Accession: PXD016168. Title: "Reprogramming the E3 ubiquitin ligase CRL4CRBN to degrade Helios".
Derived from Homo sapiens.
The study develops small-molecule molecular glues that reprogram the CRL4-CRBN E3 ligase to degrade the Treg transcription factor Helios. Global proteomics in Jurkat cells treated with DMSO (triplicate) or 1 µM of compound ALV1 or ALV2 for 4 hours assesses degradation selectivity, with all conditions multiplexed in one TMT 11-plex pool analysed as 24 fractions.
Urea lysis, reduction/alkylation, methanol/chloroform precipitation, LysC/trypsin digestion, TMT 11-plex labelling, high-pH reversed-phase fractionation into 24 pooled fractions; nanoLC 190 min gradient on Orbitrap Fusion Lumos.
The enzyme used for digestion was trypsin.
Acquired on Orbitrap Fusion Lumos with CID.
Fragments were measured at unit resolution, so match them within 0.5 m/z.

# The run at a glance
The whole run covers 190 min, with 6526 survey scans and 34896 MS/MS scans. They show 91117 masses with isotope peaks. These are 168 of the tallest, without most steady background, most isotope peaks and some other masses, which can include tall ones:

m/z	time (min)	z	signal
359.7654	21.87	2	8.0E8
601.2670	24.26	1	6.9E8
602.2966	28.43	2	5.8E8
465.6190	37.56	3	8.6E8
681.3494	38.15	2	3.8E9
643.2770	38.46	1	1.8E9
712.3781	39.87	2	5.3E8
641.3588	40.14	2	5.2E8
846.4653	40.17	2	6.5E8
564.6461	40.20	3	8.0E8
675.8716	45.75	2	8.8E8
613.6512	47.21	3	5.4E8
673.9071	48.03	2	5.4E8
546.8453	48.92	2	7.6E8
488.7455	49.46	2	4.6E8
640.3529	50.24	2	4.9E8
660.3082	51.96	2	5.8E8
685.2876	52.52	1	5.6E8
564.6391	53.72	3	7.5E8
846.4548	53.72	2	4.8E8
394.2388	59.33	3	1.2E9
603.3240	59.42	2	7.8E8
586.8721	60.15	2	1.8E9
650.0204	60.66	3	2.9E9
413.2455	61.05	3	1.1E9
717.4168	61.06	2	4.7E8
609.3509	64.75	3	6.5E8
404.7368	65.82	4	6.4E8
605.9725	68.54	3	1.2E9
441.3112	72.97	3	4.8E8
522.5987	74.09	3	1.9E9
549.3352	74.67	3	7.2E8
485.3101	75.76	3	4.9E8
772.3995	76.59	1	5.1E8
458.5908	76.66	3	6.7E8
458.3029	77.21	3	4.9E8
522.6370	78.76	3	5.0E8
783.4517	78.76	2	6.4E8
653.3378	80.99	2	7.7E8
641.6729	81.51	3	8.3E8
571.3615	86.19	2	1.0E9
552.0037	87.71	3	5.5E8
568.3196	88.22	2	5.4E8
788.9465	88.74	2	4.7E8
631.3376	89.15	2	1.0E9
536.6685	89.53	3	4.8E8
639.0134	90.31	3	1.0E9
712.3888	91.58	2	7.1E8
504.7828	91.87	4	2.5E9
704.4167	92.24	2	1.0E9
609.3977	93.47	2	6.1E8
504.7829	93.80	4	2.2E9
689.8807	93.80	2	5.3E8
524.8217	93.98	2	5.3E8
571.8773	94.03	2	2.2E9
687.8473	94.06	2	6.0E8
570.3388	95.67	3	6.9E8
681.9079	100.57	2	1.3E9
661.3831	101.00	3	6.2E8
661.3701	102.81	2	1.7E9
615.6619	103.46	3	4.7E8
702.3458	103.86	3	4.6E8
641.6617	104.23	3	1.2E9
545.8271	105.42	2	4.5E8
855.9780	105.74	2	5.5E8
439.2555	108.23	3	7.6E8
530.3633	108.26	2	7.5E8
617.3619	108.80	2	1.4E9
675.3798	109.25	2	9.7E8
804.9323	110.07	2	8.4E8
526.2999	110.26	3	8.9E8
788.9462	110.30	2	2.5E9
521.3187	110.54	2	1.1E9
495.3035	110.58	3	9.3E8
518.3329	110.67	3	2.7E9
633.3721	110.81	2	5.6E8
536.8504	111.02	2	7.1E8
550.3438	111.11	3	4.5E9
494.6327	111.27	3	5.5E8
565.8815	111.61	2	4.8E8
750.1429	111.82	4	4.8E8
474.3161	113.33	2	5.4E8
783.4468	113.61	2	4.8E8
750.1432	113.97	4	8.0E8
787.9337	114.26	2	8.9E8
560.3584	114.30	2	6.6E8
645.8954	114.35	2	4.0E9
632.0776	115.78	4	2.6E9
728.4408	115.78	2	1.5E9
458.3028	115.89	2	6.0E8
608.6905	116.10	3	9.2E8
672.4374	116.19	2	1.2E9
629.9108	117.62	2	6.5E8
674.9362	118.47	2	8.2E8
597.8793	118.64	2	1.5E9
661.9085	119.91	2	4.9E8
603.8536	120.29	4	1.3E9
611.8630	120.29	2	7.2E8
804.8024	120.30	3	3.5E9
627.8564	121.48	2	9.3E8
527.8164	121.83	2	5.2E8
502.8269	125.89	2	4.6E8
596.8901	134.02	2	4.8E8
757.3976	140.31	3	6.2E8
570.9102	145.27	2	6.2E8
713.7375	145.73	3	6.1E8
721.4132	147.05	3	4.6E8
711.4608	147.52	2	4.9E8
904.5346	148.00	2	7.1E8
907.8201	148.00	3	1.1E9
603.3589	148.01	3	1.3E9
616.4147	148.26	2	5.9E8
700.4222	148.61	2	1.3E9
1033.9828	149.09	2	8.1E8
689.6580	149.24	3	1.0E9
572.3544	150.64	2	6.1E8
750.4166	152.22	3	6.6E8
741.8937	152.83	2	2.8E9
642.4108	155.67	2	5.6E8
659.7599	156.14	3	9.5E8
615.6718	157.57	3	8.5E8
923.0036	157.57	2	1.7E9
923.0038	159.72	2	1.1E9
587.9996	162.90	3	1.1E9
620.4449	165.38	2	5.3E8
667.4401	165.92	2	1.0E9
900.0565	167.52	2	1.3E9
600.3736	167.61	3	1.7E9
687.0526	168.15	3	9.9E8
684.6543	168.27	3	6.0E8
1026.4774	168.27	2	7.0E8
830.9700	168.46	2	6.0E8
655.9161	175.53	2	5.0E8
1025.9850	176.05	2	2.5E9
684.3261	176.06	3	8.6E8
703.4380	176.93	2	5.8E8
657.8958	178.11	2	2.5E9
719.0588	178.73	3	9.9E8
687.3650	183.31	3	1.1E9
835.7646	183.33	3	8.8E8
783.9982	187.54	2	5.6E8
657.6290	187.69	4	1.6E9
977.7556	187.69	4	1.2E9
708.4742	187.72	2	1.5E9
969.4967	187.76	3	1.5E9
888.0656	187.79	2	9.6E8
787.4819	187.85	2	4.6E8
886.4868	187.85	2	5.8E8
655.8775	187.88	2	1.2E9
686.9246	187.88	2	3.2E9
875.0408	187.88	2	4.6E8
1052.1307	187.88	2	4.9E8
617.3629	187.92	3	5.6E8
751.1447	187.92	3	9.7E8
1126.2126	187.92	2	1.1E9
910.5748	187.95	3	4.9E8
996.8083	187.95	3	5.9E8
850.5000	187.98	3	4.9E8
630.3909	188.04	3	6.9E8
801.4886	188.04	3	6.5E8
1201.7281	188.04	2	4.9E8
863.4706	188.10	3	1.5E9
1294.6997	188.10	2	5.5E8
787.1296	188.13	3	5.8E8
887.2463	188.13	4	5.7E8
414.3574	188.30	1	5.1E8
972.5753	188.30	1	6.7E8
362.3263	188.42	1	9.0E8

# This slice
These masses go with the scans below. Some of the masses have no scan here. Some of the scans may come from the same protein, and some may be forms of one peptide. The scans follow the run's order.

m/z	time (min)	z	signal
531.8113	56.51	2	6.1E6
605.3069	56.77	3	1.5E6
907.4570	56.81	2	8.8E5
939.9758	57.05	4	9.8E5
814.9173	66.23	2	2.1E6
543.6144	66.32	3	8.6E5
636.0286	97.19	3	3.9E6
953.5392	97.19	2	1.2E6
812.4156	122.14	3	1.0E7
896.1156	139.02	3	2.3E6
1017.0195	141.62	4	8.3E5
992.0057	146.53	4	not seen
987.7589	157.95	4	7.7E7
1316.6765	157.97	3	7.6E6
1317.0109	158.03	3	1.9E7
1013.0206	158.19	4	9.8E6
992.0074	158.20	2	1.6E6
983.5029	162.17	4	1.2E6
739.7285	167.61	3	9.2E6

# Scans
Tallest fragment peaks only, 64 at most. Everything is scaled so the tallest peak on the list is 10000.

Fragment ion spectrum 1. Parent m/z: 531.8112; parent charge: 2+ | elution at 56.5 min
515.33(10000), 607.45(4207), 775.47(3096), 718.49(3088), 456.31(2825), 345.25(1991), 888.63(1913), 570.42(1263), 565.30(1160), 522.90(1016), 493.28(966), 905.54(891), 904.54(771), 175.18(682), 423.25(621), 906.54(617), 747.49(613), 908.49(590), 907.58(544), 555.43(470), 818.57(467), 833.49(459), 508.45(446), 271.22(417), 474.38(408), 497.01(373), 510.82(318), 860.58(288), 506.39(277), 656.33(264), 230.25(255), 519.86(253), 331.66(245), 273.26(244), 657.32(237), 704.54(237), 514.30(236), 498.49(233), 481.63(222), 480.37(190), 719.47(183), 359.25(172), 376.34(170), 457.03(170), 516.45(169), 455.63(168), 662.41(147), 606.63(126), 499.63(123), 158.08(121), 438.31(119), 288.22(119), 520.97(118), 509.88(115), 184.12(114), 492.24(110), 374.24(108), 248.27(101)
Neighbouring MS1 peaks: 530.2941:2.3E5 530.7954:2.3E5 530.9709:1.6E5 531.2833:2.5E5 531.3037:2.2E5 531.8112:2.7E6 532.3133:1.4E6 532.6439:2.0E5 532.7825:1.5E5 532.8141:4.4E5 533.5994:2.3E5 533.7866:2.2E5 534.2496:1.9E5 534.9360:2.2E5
Sequence: (tmt)-DYGPILR, probability 99%
Source protein: 2-oxoglutarate and iron-dependent oxygenase domain-containing protein 2 (OGFOD2, Q6N063)
Ion assignments: [(175.18, "y1"), (271.22, "y2-NH3"), (288.22, "y2"), (345.25, "b1"), (498.49, "y4"), (508.45, "b2"), (522.90, "prec-H2O(2+)"), (555.43, "y5"), (565.30, "b3"), (662.41, "b4"), (718.49, "y6"), (719.47, "y6 13C"), (747.49, "a5"), (775.47, "b5"), (860.58, "a6"), (888.63, "b6")]

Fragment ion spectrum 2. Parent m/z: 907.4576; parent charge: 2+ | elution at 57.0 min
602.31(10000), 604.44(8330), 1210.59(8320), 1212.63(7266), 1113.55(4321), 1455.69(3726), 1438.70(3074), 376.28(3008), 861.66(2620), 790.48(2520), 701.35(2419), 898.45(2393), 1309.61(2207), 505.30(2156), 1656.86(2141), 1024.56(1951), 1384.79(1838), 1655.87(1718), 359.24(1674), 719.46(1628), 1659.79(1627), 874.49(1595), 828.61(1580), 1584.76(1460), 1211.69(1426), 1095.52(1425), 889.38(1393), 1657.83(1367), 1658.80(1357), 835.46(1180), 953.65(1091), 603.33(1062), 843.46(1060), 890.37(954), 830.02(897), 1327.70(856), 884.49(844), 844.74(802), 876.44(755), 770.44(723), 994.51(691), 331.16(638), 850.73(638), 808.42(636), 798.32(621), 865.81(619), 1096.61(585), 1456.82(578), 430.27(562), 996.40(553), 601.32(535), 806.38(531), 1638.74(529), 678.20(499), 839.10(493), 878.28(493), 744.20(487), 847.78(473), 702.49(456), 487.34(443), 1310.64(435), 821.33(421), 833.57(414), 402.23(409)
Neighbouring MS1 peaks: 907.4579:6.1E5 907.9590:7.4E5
Sequence: (tmt)-EAGDVC(cam)YADVQ(deam)K(tmt), probability 99%
Source protein: Serine/arginine-rich splicing factor 9 (SRSF9, Q13242)
Ion assignments: [(331.16, "a1"), (359.24, "b1"), (376.28, "y1"), (402.23, "a2"), (430.27, "b2"), (505.30, "y2"), (602.31, "b4"), (603.33, "b4 13C"), (604.44, "y3"), (701.35, "b5"), (719.46, "y4"), (790.48, "y5"), (843.46, "b6-H2O"), (898.45, "prec-H2O(2+)"), (953.65, "y6"), (996.40, "a7"), (1024.56, "b7"), (1095.52, "b8"), (1113.55, "y7"), (1210.59, "b9"), (1211.69, "b9 13C"), (1212.63, "y8"), (1309.61, "b10"), (1327.70, "y9"), (1384.79, "y10"), (1438.70, "b11"), (1455.69, "y11"), (1456.82, "y11 13C")]

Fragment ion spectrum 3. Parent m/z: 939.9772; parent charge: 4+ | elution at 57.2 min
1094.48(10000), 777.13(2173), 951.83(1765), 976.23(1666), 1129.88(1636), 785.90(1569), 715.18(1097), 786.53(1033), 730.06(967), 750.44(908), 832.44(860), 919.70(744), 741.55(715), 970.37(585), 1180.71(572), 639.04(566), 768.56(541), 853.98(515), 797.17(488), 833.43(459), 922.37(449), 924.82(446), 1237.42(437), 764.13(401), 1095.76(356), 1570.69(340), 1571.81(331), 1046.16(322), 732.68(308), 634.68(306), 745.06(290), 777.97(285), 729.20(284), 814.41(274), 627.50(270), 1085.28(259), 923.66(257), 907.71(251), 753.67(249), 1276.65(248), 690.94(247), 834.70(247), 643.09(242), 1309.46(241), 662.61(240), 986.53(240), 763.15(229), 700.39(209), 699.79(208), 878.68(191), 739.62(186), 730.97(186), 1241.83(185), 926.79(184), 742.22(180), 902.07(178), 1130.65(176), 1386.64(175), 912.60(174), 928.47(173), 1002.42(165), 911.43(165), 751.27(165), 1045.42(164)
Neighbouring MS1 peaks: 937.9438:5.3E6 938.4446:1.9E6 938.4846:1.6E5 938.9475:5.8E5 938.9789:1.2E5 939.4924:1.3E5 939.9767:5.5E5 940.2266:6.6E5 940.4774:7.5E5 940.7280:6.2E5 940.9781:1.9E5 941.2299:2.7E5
Sequence: (tmt)-SHM(ox)SGSPGPGGSNTAPSTPVIGGSDK(tmt)PGMEEK(tmt), probability 99%
Source protein: Extended synaptotagmin-2 (ESYT2, A0FGR8)
Ion assignments: [(639.04, "y7(2+)"), (699.79, "b13(2+)"), (730.06, "y17(3+)"), (750.44, "b14(2+)"), (768.56, "y10(2+)"), (777.13, "b15-H2O(2+)"), (785.90, "b15(2+)"), (814.41, "b6-H2O"), (832.44, "b6"), (833.43, "b6 13C"), (951.83, "y14(2+)"), (976.23, "y26(3+)"), (986.53, "b8"), (1094.48, "y17(2+)"), (1129.88, "y18(2+)"), (1237.42, "y20(2+)"), (1276.65, "y7"), (1309.46, "y22(2+)"), (1570.69, "b15"), (1571.81, "b15 13C")]

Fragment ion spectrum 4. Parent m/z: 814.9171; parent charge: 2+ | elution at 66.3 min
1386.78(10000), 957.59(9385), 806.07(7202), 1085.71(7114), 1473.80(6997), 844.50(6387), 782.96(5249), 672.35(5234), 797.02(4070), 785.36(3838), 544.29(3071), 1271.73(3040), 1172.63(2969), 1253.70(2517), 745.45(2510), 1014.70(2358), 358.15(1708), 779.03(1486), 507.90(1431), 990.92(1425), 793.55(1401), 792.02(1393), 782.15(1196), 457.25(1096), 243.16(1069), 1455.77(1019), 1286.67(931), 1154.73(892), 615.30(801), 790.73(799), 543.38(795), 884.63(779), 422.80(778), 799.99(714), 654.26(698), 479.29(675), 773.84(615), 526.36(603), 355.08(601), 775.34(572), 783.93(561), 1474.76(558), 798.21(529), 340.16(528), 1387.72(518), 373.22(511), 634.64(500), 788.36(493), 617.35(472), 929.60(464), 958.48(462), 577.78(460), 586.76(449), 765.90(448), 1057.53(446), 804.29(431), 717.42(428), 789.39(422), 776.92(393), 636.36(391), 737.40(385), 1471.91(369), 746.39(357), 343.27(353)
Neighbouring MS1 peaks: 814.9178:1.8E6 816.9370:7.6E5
Sequence: (tmt)-LNC(cam)QVIGASVDSH, probability 99%
Source protein: Peroxiredoxin-1 (PRDX1, Q06830)
Ion assignments: [(243.16, "y2"), (340.16, "y3-H2O"), (343.27, "b1"), (358.15, "y3"), (457.25, "y4 or b2"), (526.36, "y5-H2O"), (544.29, "y5"), (586.76, "y11(2+)"), (615.30, "y6"), (617.35, "b3"), (654.26, "y7-H2O"), (672.35, "y7"), (717.42, "a4"), (745.45, "b4"), (746.39, "b4 13C"), (785.36, "y8"), (806.07, "prec-H2O(2+)"), (844.50, "b5"), (884.63, "y9"), (929.60, "a6"), (957.59, "b6"), (958.48, "b6 13C"), (1014.70, "b7"), (1085.71, "b8"), (1154.73, "b9-H2O"), (1172.63, "y11 or b9"), (1253.70, "b10-H2O"), (1271.73, "b10"), (1286.67, "y12"), (1386.78, "b11"), (1387.72, "b11 13C"), (1455.77, "b12-H2O"), (1473.80, "b12"), (1474.76, "b12 13C")]

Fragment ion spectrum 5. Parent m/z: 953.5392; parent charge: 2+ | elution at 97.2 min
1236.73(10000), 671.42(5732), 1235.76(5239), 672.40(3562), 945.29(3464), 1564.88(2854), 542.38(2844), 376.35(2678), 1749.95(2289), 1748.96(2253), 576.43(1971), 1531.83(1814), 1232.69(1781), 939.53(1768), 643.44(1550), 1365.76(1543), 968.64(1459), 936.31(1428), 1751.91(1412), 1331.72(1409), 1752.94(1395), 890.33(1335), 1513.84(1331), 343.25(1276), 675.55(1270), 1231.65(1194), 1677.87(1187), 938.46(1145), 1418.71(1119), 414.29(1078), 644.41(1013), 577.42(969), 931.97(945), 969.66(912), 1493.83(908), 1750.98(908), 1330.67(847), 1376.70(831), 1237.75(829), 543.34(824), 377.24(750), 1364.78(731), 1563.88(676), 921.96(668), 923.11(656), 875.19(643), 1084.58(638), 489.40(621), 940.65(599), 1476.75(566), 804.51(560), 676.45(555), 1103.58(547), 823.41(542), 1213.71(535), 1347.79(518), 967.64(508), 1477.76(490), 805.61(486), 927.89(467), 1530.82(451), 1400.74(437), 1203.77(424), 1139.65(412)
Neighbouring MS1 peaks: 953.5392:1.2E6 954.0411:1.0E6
Sequence: (tmt)-IAQEPGNYEVSIK(tmt), probability 99%
Source protein: Filamin-B (FLNB, O75369)
Ion assignments: [(343.25, "b1"), (376.35, "y1"), (377.24, "y1 13C"), (414.29, "b2"), (489.40, "y2"), (542.38, "b3"), (543.34, "b3 13C"), (576.43, "y3"), (577.42, "y3 13C"), (643.44, "a4"), (671.42, "b4"), (675.55, "y4"), (676.45, "y4 13C"), (804.51, "y5"), (939.53, "b7"), (940.65, "b7 13C"), (967.64, "y6"), (1084.58, "b8-H2O"), (1213.71, "b9-H2O"), (1231.65, "b9"), (1235.76, "y9"), (1330.67, "b10"), (1347.79, "y10-NH3"), (1364.78, "y10"), (1400.74, "b11-NH3"), (1513.84, "b12-NH3"), (1530.82, "b12"), (1563.88, "y12")]

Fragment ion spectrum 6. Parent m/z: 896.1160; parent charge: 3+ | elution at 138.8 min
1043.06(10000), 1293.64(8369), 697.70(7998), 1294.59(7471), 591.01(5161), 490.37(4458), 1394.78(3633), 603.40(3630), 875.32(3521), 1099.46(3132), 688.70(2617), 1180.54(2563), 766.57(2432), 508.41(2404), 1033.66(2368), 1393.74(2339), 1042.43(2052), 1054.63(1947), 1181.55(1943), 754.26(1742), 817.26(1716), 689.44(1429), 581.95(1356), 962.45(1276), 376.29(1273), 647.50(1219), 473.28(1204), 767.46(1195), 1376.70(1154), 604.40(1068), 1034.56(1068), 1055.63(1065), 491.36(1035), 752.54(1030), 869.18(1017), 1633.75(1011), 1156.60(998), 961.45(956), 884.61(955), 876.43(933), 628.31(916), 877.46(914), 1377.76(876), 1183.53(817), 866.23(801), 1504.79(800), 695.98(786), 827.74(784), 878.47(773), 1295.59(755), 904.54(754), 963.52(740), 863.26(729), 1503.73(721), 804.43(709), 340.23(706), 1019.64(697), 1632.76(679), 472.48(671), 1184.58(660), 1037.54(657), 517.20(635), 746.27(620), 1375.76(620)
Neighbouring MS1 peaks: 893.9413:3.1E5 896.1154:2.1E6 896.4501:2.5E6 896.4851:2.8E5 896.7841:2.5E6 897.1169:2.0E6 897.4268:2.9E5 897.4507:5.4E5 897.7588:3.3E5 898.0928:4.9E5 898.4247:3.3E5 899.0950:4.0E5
Sequence: (tmt)-VGEC(cam)EASAM(ox)LPLEC(cam)QYLNK(tmt), probability 99%
Source protein: Negative elongation factor A (NELFA, Q9H3P2)
Ion assignments: [(376.29, "y1"), (472.48, "y2-H2O"), (473.28, "y2-NH3"), (490.37, "y2"), (491.36, "y2 13C"), (581.95, "b9-H2O(2+)"), (591.01, "b9(2+)"), (603.40, "y3"), (604.40, "y3 13C"), (647.50, "b10(2+)"), (695.98, "b11(2+)"), (697.70, "y9(2+)"), (752.54, "b12(2+)"), (754.26, "y10(2+)"), (766.57, "y4"), (767.46, "y4 13C"), (804.43, "b5"), (817.26, "b13(2+)"), (827.74, "y11(2+)"), (863.26, "y12(2+)"), (875.32, "b6"), (876.43, "b6 13C"), (962.45, "b7"), (963.52, "b7 13C"), (1033.66, "b16-H2O(2+) or b8"), (1037.54, "y6-NH3"), (1042.43, "b16(2+)"), (1054.63, "y6"), (1055.63, "y6 13C"), (1099.46, "b17(2+)"), (1180.54, "b9"), (1181.55, "b9 13C"), (1183.53, "y7"), (1184.58, "y7 13C"), (1293.64, "b10"), (1294.59, "b10 13C"), (1375.76, "y9-H2O"), (1376.70, "y9-NH3"), (1377.76, "y9-NH3 13C"), (1393.74, "y9"), (1503.73, "b12"), (1504.79, "b12 13C"), (1632.76, "b13")]

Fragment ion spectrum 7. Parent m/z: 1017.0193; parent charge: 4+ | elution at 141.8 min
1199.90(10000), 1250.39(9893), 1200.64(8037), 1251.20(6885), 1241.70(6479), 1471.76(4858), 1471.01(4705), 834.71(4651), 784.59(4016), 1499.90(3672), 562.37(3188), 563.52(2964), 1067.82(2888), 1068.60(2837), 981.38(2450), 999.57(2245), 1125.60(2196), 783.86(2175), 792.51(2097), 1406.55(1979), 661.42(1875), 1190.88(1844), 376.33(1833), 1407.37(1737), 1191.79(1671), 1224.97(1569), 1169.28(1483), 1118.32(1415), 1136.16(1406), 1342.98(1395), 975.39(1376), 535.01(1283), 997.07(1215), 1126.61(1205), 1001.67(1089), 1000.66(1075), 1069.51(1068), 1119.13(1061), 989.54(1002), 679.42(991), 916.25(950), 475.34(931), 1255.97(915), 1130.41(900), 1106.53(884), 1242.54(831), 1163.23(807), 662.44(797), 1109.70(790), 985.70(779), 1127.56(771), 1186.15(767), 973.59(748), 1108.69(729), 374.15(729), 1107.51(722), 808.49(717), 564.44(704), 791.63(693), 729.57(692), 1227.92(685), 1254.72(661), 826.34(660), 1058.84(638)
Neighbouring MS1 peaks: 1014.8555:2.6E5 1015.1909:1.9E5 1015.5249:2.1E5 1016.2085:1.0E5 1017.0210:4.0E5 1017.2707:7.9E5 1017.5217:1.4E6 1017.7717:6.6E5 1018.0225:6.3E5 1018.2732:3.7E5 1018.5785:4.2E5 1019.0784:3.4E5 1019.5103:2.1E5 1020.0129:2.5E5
Sequence: (tmt)-TGLVEPVNVVDNGDGTHTVTYTPSQEGPYM(ox)VSVK(tmt), probability 90%
Source protein: a variant or close relative of Filamin-B (FLNB, O75369)
Ion assignments: [(376.33, "y1"), (475.34, "y2"), (535.01, "y7(2+)"), (562.37, "y3"), (661.42, "y4"), (662.44, "y4 13C"), (729.57, "b5"), (783.86, "y12(2+)"), (826.34, "b6"), (834.71, "y13(2+)"), (916.25, "y14(2+)"), (1067.82, "b19(2+)"), (1068.60, "y7"), (1069.51, "y7 13C"), (1108.69, "y8-NH3"), (1118.32, "b20(2+)"), (1125.60, "y8"), (1126.61, "y8 13C"), (1199.90, "b21(2+)"), (1250.39, "b22(2+)"), (1254.72, "y9"), (1406.55, "b25(2+)"), (1471.01, "b26(2+)")]

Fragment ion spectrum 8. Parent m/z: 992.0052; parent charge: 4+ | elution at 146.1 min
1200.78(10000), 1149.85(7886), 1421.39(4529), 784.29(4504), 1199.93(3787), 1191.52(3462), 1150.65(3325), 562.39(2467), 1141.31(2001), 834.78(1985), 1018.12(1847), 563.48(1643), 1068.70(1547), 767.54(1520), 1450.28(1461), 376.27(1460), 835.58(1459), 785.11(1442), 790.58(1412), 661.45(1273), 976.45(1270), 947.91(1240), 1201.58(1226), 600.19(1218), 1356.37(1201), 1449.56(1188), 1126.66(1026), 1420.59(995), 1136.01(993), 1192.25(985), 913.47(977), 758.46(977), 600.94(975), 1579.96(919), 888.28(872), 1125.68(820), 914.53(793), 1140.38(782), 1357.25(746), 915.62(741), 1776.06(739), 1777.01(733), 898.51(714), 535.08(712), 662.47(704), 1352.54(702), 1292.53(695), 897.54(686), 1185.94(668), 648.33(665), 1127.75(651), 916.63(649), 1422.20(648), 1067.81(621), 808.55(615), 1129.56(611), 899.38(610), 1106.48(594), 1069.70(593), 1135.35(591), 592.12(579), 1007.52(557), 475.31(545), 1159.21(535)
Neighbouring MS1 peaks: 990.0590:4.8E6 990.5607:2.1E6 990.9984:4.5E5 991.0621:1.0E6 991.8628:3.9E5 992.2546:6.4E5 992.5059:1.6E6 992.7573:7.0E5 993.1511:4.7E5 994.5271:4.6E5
Compared with scan 7, the neutral mass is about 100.06 Da lighter. Shared peaks include that scan's y2, y3, y4, y7, y7(2+), y8, y12(2+) and y13(2+). Moved by the same mass, divided by the ion's charge: scan 7's b21(2+) to 1149.85 (b20(2+) here), b22(2+) to 1199.93 (b21(2+) here), b25(2+) to 1356.37 (b24(2+) here), b26(2+) to 1420.59 (b25(2+) here).
Sequence: (tmt)-GLVEPVNVVDN(deam)GDGTHTVTYTPSQEGPYM(ox)VSVK(tmt), probability 60%; alternatively (tmt)-GLVEPVN(deam)VVDNGDGTHTVTYTPSQEGPYM(ox)VSVK(tmt), probability 20%; alternatively (tmt)-GLVEPVNVVDNGDGTHTVTYTPSQ(deam)EGPYM(ox)VSVK(tmt), probability 10%
Source protein: Filamin-B (FLNB, O75369)
Ion assignments (first sequence): [(376.27, "y1"), (475.31, "y2"), (535.08, "y7(2+)"), (562.39, "y3"), (661.45, "y4"), (662.47, "y4 13C"), (784.29, "y12(2+)"), (790.58, "y5-H2O"), (808.55, "y5"), (834.78, "y13(2+)"), (1068.70, "y7"), (1069.70, "y7 13C"), (1125.68, "y8"), (1135.35, "y18(2+)"), (1149.85, "b20(2+)"), (1185.94, "y19(2+)"), (1191.52, "b21-H2O(2+) or b21-NH3(2+)"), (1199.93, "b21(2+)"), (1292.53, "b23(2+)"), (1356.37, "b24(2+)"), (1420.59, "b25(2+)"), (1449.56, "b26(2+)")]

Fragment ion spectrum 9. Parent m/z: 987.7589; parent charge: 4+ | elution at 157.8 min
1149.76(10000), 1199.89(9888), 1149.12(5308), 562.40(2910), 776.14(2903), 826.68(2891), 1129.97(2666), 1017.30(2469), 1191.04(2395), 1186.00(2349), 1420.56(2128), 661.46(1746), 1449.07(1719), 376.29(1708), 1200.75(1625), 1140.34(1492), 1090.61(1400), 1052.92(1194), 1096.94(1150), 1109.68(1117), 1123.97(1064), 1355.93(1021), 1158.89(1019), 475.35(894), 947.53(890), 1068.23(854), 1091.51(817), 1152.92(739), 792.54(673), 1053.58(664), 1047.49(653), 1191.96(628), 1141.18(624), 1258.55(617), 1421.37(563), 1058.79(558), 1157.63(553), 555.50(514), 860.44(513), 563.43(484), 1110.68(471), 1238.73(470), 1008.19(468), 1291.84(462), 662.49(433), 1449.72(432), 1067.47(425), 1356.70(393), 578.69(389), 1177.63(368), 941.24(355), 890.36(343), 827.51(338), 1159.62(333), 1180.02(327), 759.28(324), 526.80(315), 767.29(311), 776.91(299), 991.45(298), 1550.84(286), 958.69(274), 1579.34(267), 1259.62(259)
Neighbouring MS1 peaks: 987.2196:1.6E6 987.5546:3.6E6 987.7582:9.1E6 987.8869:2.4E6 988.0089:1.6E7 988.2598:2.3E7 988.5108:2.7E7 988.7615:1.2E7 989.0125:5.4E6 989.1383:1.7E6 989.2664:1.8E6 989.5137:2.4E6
Relative to scan 7, the neutral mass is about 117.04 Da lighter. Recurring here: that scan's y1, y2, y3 and y4. Moved by the same mass, divided by the ion's charge: that scan's y13(2+) to 776.14 (y12(2+) here).
Sequence: (tmt)-GLVEPVNVVDNGDGTHTVTYTPSQEGPYMVSVK(tmt), probability 99%
Source protein: Filamin-B (FLNB, O75369)
Ion assignments: [(376.29, "y1"), (475.35, "y2"), (526.80, "y7(2+)"), (555.50, "y8(2+)"), (562.40, "y3"), (563.43, "y3 13C"), (661.46, "y4"), (662.49, "y4 13C"), (776.14, "y12(2+)"), (792.54, "y5"), (826.68, "y13(2+)"), (1017.30, "b18(2+)"), (1067.47, "b19(2+)"), (1109.68, "y8"), (1110.68, "y8 13C"), (1140.34, "b20-H2O(2+)"), (1149.12, "b20(2+)"), (1177.63, "y19(2+)"), (1191.04, "b21-H2O(2+) or b21-NH3(2+)"), (1199.89, "b21(2+)"), (1238.73, "y9"), (1291.84, "b23(2+)"), (1355.93, "b24(2+)"), (1420.56, "b25(2+)"), (1449.07, "b26(2+)"), (1550.84, "y12")]

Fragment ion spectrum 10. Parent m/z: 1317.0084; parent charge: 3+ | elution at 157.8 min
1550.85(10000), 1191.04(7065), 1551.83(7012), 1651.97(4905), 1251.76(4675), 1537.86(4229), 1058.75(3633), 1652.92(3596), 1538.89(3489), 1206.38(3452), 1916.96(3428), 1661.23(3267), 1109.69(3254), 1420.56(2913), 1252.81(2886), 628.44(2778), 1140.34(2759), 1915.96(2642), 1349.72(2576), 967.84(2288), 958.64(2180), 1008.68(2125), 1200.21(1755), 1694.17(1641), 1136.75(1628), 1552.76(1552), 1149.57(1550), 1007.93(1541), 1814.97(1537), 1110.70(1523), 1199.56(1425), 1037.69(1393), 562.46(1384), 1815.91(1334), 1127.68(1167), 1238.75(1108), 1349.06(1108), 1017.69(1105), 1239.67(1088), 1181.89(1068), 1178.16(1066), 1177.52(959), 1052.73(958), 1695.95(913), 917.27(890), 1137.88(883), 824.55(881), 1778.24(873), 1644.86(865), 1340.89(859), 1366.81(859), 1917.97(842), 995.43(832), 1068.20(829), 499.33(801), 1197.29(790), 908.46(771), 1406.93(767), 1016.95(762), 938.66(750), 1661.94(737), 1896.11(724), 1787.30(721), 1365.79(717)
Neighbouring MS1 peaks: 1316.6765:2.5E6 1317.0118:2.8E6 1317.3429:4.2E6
Compared with scan 9, this peptide measures about 1.00 Da heavier. Recurring here: scan 9's b20(2+), b21(2+), b25(2+), y3, y8, y9, y12 and y19(2+).
Sequence: (tmt)-GLVEPVNVVDN(deam)GDGTHTVTYTPSQEGPYMVSVK(tmt), probability 60%; alternatively (tmt)-GLVEPVNVVDNGDGTHTVTYTPSQ(deam)EGPYMVSVK(tmt), probability 10%; alternatively something unlisted, probability 30%
Source protein: Filamin-B (FLNB, O75369), if the peptide is right
Ion assignments (first sequence): [(499.33, "b3"), (562.46, "y3"), (628.44, "b4"), (824.55, "b6"), (958.64, "y15(2+)"), (967.84, "b17(2+)"), (1007.93, "y16(2+)"), (1017.69, "b18(2+)"), (1037.69, "b8"), (1052.73, "y7"), (1058.75, "y17(2+)"), (1068.20, "b19(2+)"), (1109.69, "y8"), (1110.70, "y8 13C"), (1136.75, "b9"), (1137.88, "b9 13C"), (1149.57, "b20(2+)"), (1177.52, "y19(2+)"), (1197.29, "y20-H2O(2+)"), (1200.21, "b21(2+)"), (1206.38, "y20(2+)"), (1238.75, "y9"), (1239.67, "y9 13C"), (1251.76, "b10"), (1252.81, "b10 13C"), (1340.89, "y23-H2O(2+)"), (1366.81, "y10 or b11"), (1406.93, "b12-NH3"), (1420.56, "b25(2+)"), (1550.85, "y12"), (1551.83, "y12 13C"), (1644.86, "b29(2+)"), (1651.97, "y13"), (1652.92, "y13 13C"), (1661.23, "y29(2+)"), (1694.17, "b30(2+)"), (1787.30, "b32(2+)"), (1814.97, "y14"), (1815.91, "y14 13C"), (1915.96, "y15"), (1916.96, "b17-H2O"), (1917.97, "b17-H2O 13C")]

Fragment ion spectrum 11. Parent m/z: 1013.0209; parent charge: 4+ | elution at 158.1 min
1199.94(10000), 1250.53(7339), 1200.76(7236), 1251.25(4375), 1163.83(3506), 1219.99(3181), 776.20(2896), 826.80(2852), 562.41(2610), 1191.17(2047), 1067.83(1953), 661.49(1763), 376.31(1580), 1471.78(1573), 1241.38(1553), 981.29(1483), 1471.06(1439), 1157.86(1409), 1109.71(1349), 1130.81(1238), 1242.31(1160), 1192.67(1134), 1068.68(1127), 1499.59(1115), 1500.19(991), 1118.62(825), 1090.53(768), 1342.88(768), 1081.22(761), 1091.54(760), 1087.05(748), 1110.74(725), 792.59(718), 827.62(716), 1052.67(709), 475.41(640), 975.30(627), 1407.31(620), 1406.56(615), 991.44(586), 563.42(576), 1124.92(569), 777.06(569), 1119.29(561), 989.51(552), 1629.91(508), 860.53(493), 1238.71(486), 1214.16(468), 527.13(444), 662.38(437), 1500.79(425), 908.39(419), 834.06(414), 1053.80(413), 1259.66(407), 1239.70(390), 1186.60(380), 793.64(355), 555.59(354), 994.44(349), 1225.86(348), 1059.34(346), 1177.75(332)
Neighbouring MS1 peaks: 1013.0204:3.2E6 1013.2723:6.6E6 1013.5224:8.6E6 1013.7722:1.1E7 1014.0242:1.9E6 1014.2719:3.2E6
Against scan 7, this peptide measures about 15.99 Da lighter. Shared peaks include that scan's b19(2+), b21(2+), b22(2+), b26(2+), y1, y2, y3 and y4. Shifted by that mass, divided by the ion's charge: scan 7's y7 to 1052.67, y8 to 1109.71, y9 to 1238.71, y12(2+) to 776.20, y13(2+) to 826.80.
Sequence: (tmt)-TGLVEPVNVVDNGDGTHTVTYTPSQEGPYMVSVK(tmt), probability 90%
Source protein: a variant or close relative of Filamin-B (FLNB, O75369)
Ion assignments: [(376.31, "y1"), (475.41, "y2"), (555.59, "y8(2+)"), (562.41, "y3"), (563.42, "y3 13C"), (661.49, "y4"), (662.38, "y4 13C"), (776.20, "y12(2+)"), (792.59, "y5"), (793.64, "y5 13C"), (826.80, "y13(2+)"), (1052.67, "y7"), (1053.80, "y7 13C"), (1067.83, "b19(2+)"), (1109.71, "y8"), (1177.75, "y19(2+)"), (1199.94, "b21(2+)"), (1238.71, "y9"), (1239.70, "y9 13C"), (1241.38, "b22-H2O(2+)"), (1250.53, "b22(2+)"), (1471.06, "b26(2+)"), (1499.59, "b27(2+)")]

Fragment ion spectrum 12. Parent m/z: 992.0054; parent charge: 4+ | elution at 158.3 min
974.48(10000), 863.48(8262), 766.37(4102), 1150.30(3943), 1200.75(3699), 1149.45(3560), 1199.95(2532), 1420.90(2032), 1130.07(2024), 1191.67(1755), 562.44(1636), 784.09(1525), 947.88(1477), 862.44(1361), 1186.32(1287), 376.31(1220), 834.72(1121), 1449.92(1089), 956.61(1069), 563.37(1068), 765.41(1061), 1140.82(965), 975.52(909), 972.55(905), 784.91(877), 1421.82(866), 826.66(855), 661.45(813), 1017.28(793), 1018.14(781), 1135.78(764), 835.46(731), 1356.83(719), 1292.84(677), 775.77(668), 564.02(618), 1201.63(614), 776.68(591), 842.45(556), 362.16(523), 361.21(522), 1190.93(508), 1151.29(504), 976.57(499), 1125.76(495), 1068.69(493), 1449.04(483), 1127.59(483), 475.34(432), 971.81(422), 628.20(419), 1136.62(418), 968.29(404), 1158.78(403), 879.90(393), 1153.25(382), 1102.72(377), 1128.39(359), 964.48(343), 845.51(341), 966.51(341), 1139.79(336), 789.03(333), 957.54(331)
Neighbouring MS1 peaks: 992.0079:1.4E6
Compared with scan 9, this peptide measures about 16.99 Da heavier. The peaks in common include that scan's b20(2+), b21(2+), b25(2+), y1, y2, y3 and y4. Moved by the same mass, divided by the ion's charge: that scan's y13(2+) to 834.72.
Sequence: (tmt)-GLVEPVNVVDN(deam)GDGTHTVTYTPSQEGPYM(ox)VSVK(tmt), probability 65%; alternatively something unlisted, probability 35%
Source protein: Filamin-B (FLNB, O75369), if the peptide is right
Ion assignments: [(376.31, "y1"), (475.34, "y2"), (562.44, "y3"), (661.45, "y4"), (784.09, "y12(2+)"), (834.72, "y13(2+)"), (966.51, "y15(2+)"), (968.29, "b17(2+)"), (1068.69, "y7"), (1125.76, "y8"), (1140.82, "b20-H2O(2+)"), (1149.45, "b20(2+)"), (1199.95, "b21(2+)"), (1420.90, "b25(2+)")]

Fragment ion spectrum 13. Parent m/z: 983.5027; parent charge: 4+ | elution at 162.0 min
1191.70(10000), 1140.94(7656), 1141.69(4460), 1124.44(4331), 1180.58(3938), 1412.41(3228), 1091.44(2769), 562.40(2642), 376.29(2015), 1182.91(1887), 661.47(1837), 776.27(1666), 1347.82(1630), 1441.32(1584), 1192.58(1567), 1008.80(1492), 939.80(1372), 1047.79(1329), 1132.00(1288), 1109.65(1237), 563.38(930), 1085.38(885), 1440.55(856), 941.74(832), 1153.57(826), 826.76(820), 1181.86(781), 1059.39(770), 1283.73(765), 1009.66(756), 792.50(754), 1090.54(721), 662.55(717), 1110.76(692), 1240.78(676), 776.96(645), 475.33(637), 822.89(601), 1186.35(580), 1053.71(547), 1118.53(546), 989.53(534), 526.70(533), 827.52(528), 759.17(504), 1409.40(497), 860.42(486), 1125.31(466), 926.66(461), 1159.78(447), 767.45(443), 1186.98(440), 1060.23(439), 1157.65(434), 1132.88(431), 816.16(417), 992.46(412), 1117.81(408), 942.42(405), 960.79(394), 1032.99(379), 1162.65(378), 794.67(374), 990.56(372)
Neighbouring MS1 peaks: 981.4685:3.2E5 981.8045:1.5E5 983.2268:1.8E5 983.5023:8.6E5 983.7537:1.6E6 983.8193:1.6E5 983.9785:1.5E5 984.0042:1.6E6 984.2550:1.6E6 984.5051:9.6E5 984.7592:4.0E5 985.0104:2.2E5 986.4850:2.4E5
Sequence: (tmt)-GLVEPVNVVDN(-nh3)GDGTHTVTYTPSQEGPYMVSVK(tmt), probability 10%; alternatively (tmt)-GLVEPVN(-nh3)VVDNGDGTHTVTYTPSQEGPYMVSVK(tmt), probability 10%; alternatively something unlisted, probability 80%
Source protein: Filamin-B (FLNB, O75369), if the peptide is right
Ion assignments (first sequence): [(376.29, "y1"), (475.33, "y2"), (562.40, "y3"), (563.38, "y3 13C"), (661.47, "y4"), (662.55, "y4 13C"), (776.27, "y12(2+)"), (792.50, "y5"), (826.76, "y13(2+)"), (1008.80, "b18(2+)"), (1109.65, "y8"), (1110.76, "y8 13C"), (1132.00, "b20-H2O(2+) or b20-NH3(2+)"), (1140.94, "b20(2+)"), (1440.55, "b26(2+)")]

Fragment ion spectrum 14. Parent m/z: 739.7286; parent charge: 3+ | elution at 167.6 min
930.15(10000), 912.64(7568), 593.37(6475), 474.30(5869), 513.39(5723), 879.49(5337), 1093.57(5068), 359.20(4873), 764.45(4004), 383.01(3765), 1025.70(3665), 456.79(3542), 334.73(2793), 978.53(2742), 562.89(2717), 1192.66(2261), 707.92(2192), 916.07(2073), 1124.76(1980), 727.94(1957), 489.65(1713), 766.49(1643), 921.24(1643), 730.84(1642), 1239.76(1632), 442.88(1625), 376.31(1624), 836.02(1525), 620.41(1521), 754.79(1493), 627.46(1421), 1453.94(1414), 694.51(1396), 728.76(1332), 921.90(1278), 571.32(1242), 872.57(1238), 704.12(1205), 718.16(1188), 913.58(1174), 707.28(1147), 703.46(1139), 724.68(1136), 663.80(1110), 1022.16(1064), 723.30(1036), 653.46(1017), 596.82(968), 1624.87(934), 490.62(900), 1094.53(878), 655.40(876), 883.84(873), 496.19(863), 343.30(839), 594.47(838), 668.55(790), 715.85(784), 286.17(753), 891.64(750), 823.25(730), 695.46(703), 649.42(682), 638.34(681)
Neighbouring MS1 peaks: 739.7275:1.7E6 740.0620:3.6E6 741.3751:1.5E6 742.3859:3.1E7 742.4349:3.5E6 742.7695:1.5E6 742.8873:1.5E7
Sequence: (tmt)-LMPPPFLVDVDGNPHPSR, probability 99%
Source protein: PH-interacting protein (PHIP, Q8WWQ0)
Ion assignments: [(286.17, "b3(2+)"), (334.73, "b4(2+)"), (343.30, "b1"), (359.20, "y3"), (383.01, "y7(2+)"), (456.79, "b6(2+)"), (474.30, "b2"), (489.65, "y9(2+)"), (496.19, "y4"), (513.39, "b7(2+)"), (562.89, "b8(2+)"), (571.32, "b3"), (593.37, "y5"), (594.47, "y5 13C"), (596.82, "y11(2+)"), (620.41, "b9(2+)"), (653.46, "y12(2+)"), (668.55, "b4"), (707.28, "y6"), (764.45, "y7"), (766.49, "y14-H2O(2+)"), (872.57, "y16(2+)"), (879.49, "y8"), (912.64, "b6"), (913.58, "b6 13C"), (921.24, "b15-H2O(2+)"), (930.15, "b15(2+)"), (978.53, "y9 or b16(2+)"), (1022.16, "b17(2+)"), (1025.70, "b7"), (1093.57, "y10"), (1094.53, "y10 13C"), (1124.76, "b8"), (1192.66, "y11"), (1239.76, "b9"), (1453.94, "b11"), (1624.87, "b13")]

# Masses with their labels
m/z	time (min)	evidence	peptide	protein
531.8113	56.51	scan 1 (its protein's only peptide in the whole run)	(tmt)-DYGPILR	OGFOD2 (rests on one peptide)
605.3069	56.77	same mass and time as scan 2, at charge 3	(tmt)-EAGDVC(cam)YADVQ(deam)K(tmt)	SRSF9
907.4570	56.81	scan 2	(tmt)-EAGDVC(cam)YADVQ(deam)K(tmt)	SRSF9
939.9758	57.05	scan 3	(tmt)-SHM(ox)SGSPGPGGSNTAPSTPVIGGSDK(tmt)PGMEEK(tmt)	ESYT2
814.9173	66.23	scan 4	(tmt)-LNC(cam)QVIGASVDSH	PRDX1
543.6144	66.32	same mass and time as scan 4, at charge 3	(tmt)-LNC(cam)QVIGASVDSH	PRDX1
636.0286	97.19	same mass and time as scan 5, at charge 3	(tmt)-IAQEPGNYEVSIK(tmt)	FLNB
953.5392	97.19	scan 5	(tmt)-IAQEPGNYEVSIK(tmt)	FLNB
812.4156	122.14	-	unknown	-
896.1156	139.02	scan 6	(tmt)-VGEC(cam)EASAM(ox)LPLEC(cam)QYLNK(tmt)	NELFA
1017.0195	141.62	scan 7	(tmt)-TGLVEPVNVVDNGDGTHTVTYTPSQEGPYM(ox)VSVK(tmt)	a variant or close relative of FLNB
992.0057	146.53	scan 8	(tmt)-GLVEPVNVVDN(deam)GDGTHTVTYTPSQEGPYM(ox)VSVK(tmt) (site uncertain)	FLNB
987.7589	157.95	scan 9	(tmt)-GLVEPVNVVDNGDGTHTVTYTPSQEGPYMVSVK(tmt)	FLNB
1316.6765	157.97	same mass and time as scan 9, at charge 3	(tmt)-GLVEPVNVVDNGDGTHTVTYTPSQEGPYMVSVK(tmt)	FLNB
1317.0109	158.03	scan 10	(tmt)-GLVEPVNVVDN(deam)GDGTHTVTYTPSQEGPYMVSVK(tmt) (uncertain)	FLNB, if the peptide is right
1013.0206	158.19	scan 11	(tmt)-TGLVEPVNVVDNGDGTHTVTYTPSQEGPYMVSVK(tmt)	a variant or close relative of FLNB
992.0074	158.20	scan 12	(tmt)-GLVEPVNVVDN(deam)GDGTHTVTYTPSQEGPYM(ox)VSVK(tmt) (uncertain)	FLNB, if the peptide is right
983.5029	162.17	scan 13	(tmt)-GLVEPVNVVDN(-nh3)GDGTHTVTYTPSQEGPYMVSVK(tmt) (only a guess)	FLNB, if the peptide is right
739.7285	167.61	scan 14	(tmt)-LMPPPFLVDVDGNPHPSR	PHIP

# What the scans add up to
- Scans 5, 7, 8, 9 and 11: 3 peptides of Filamin-B (FLNB, O75369) or of its close relatives. Scans 10, 12 and 13 may belong here too.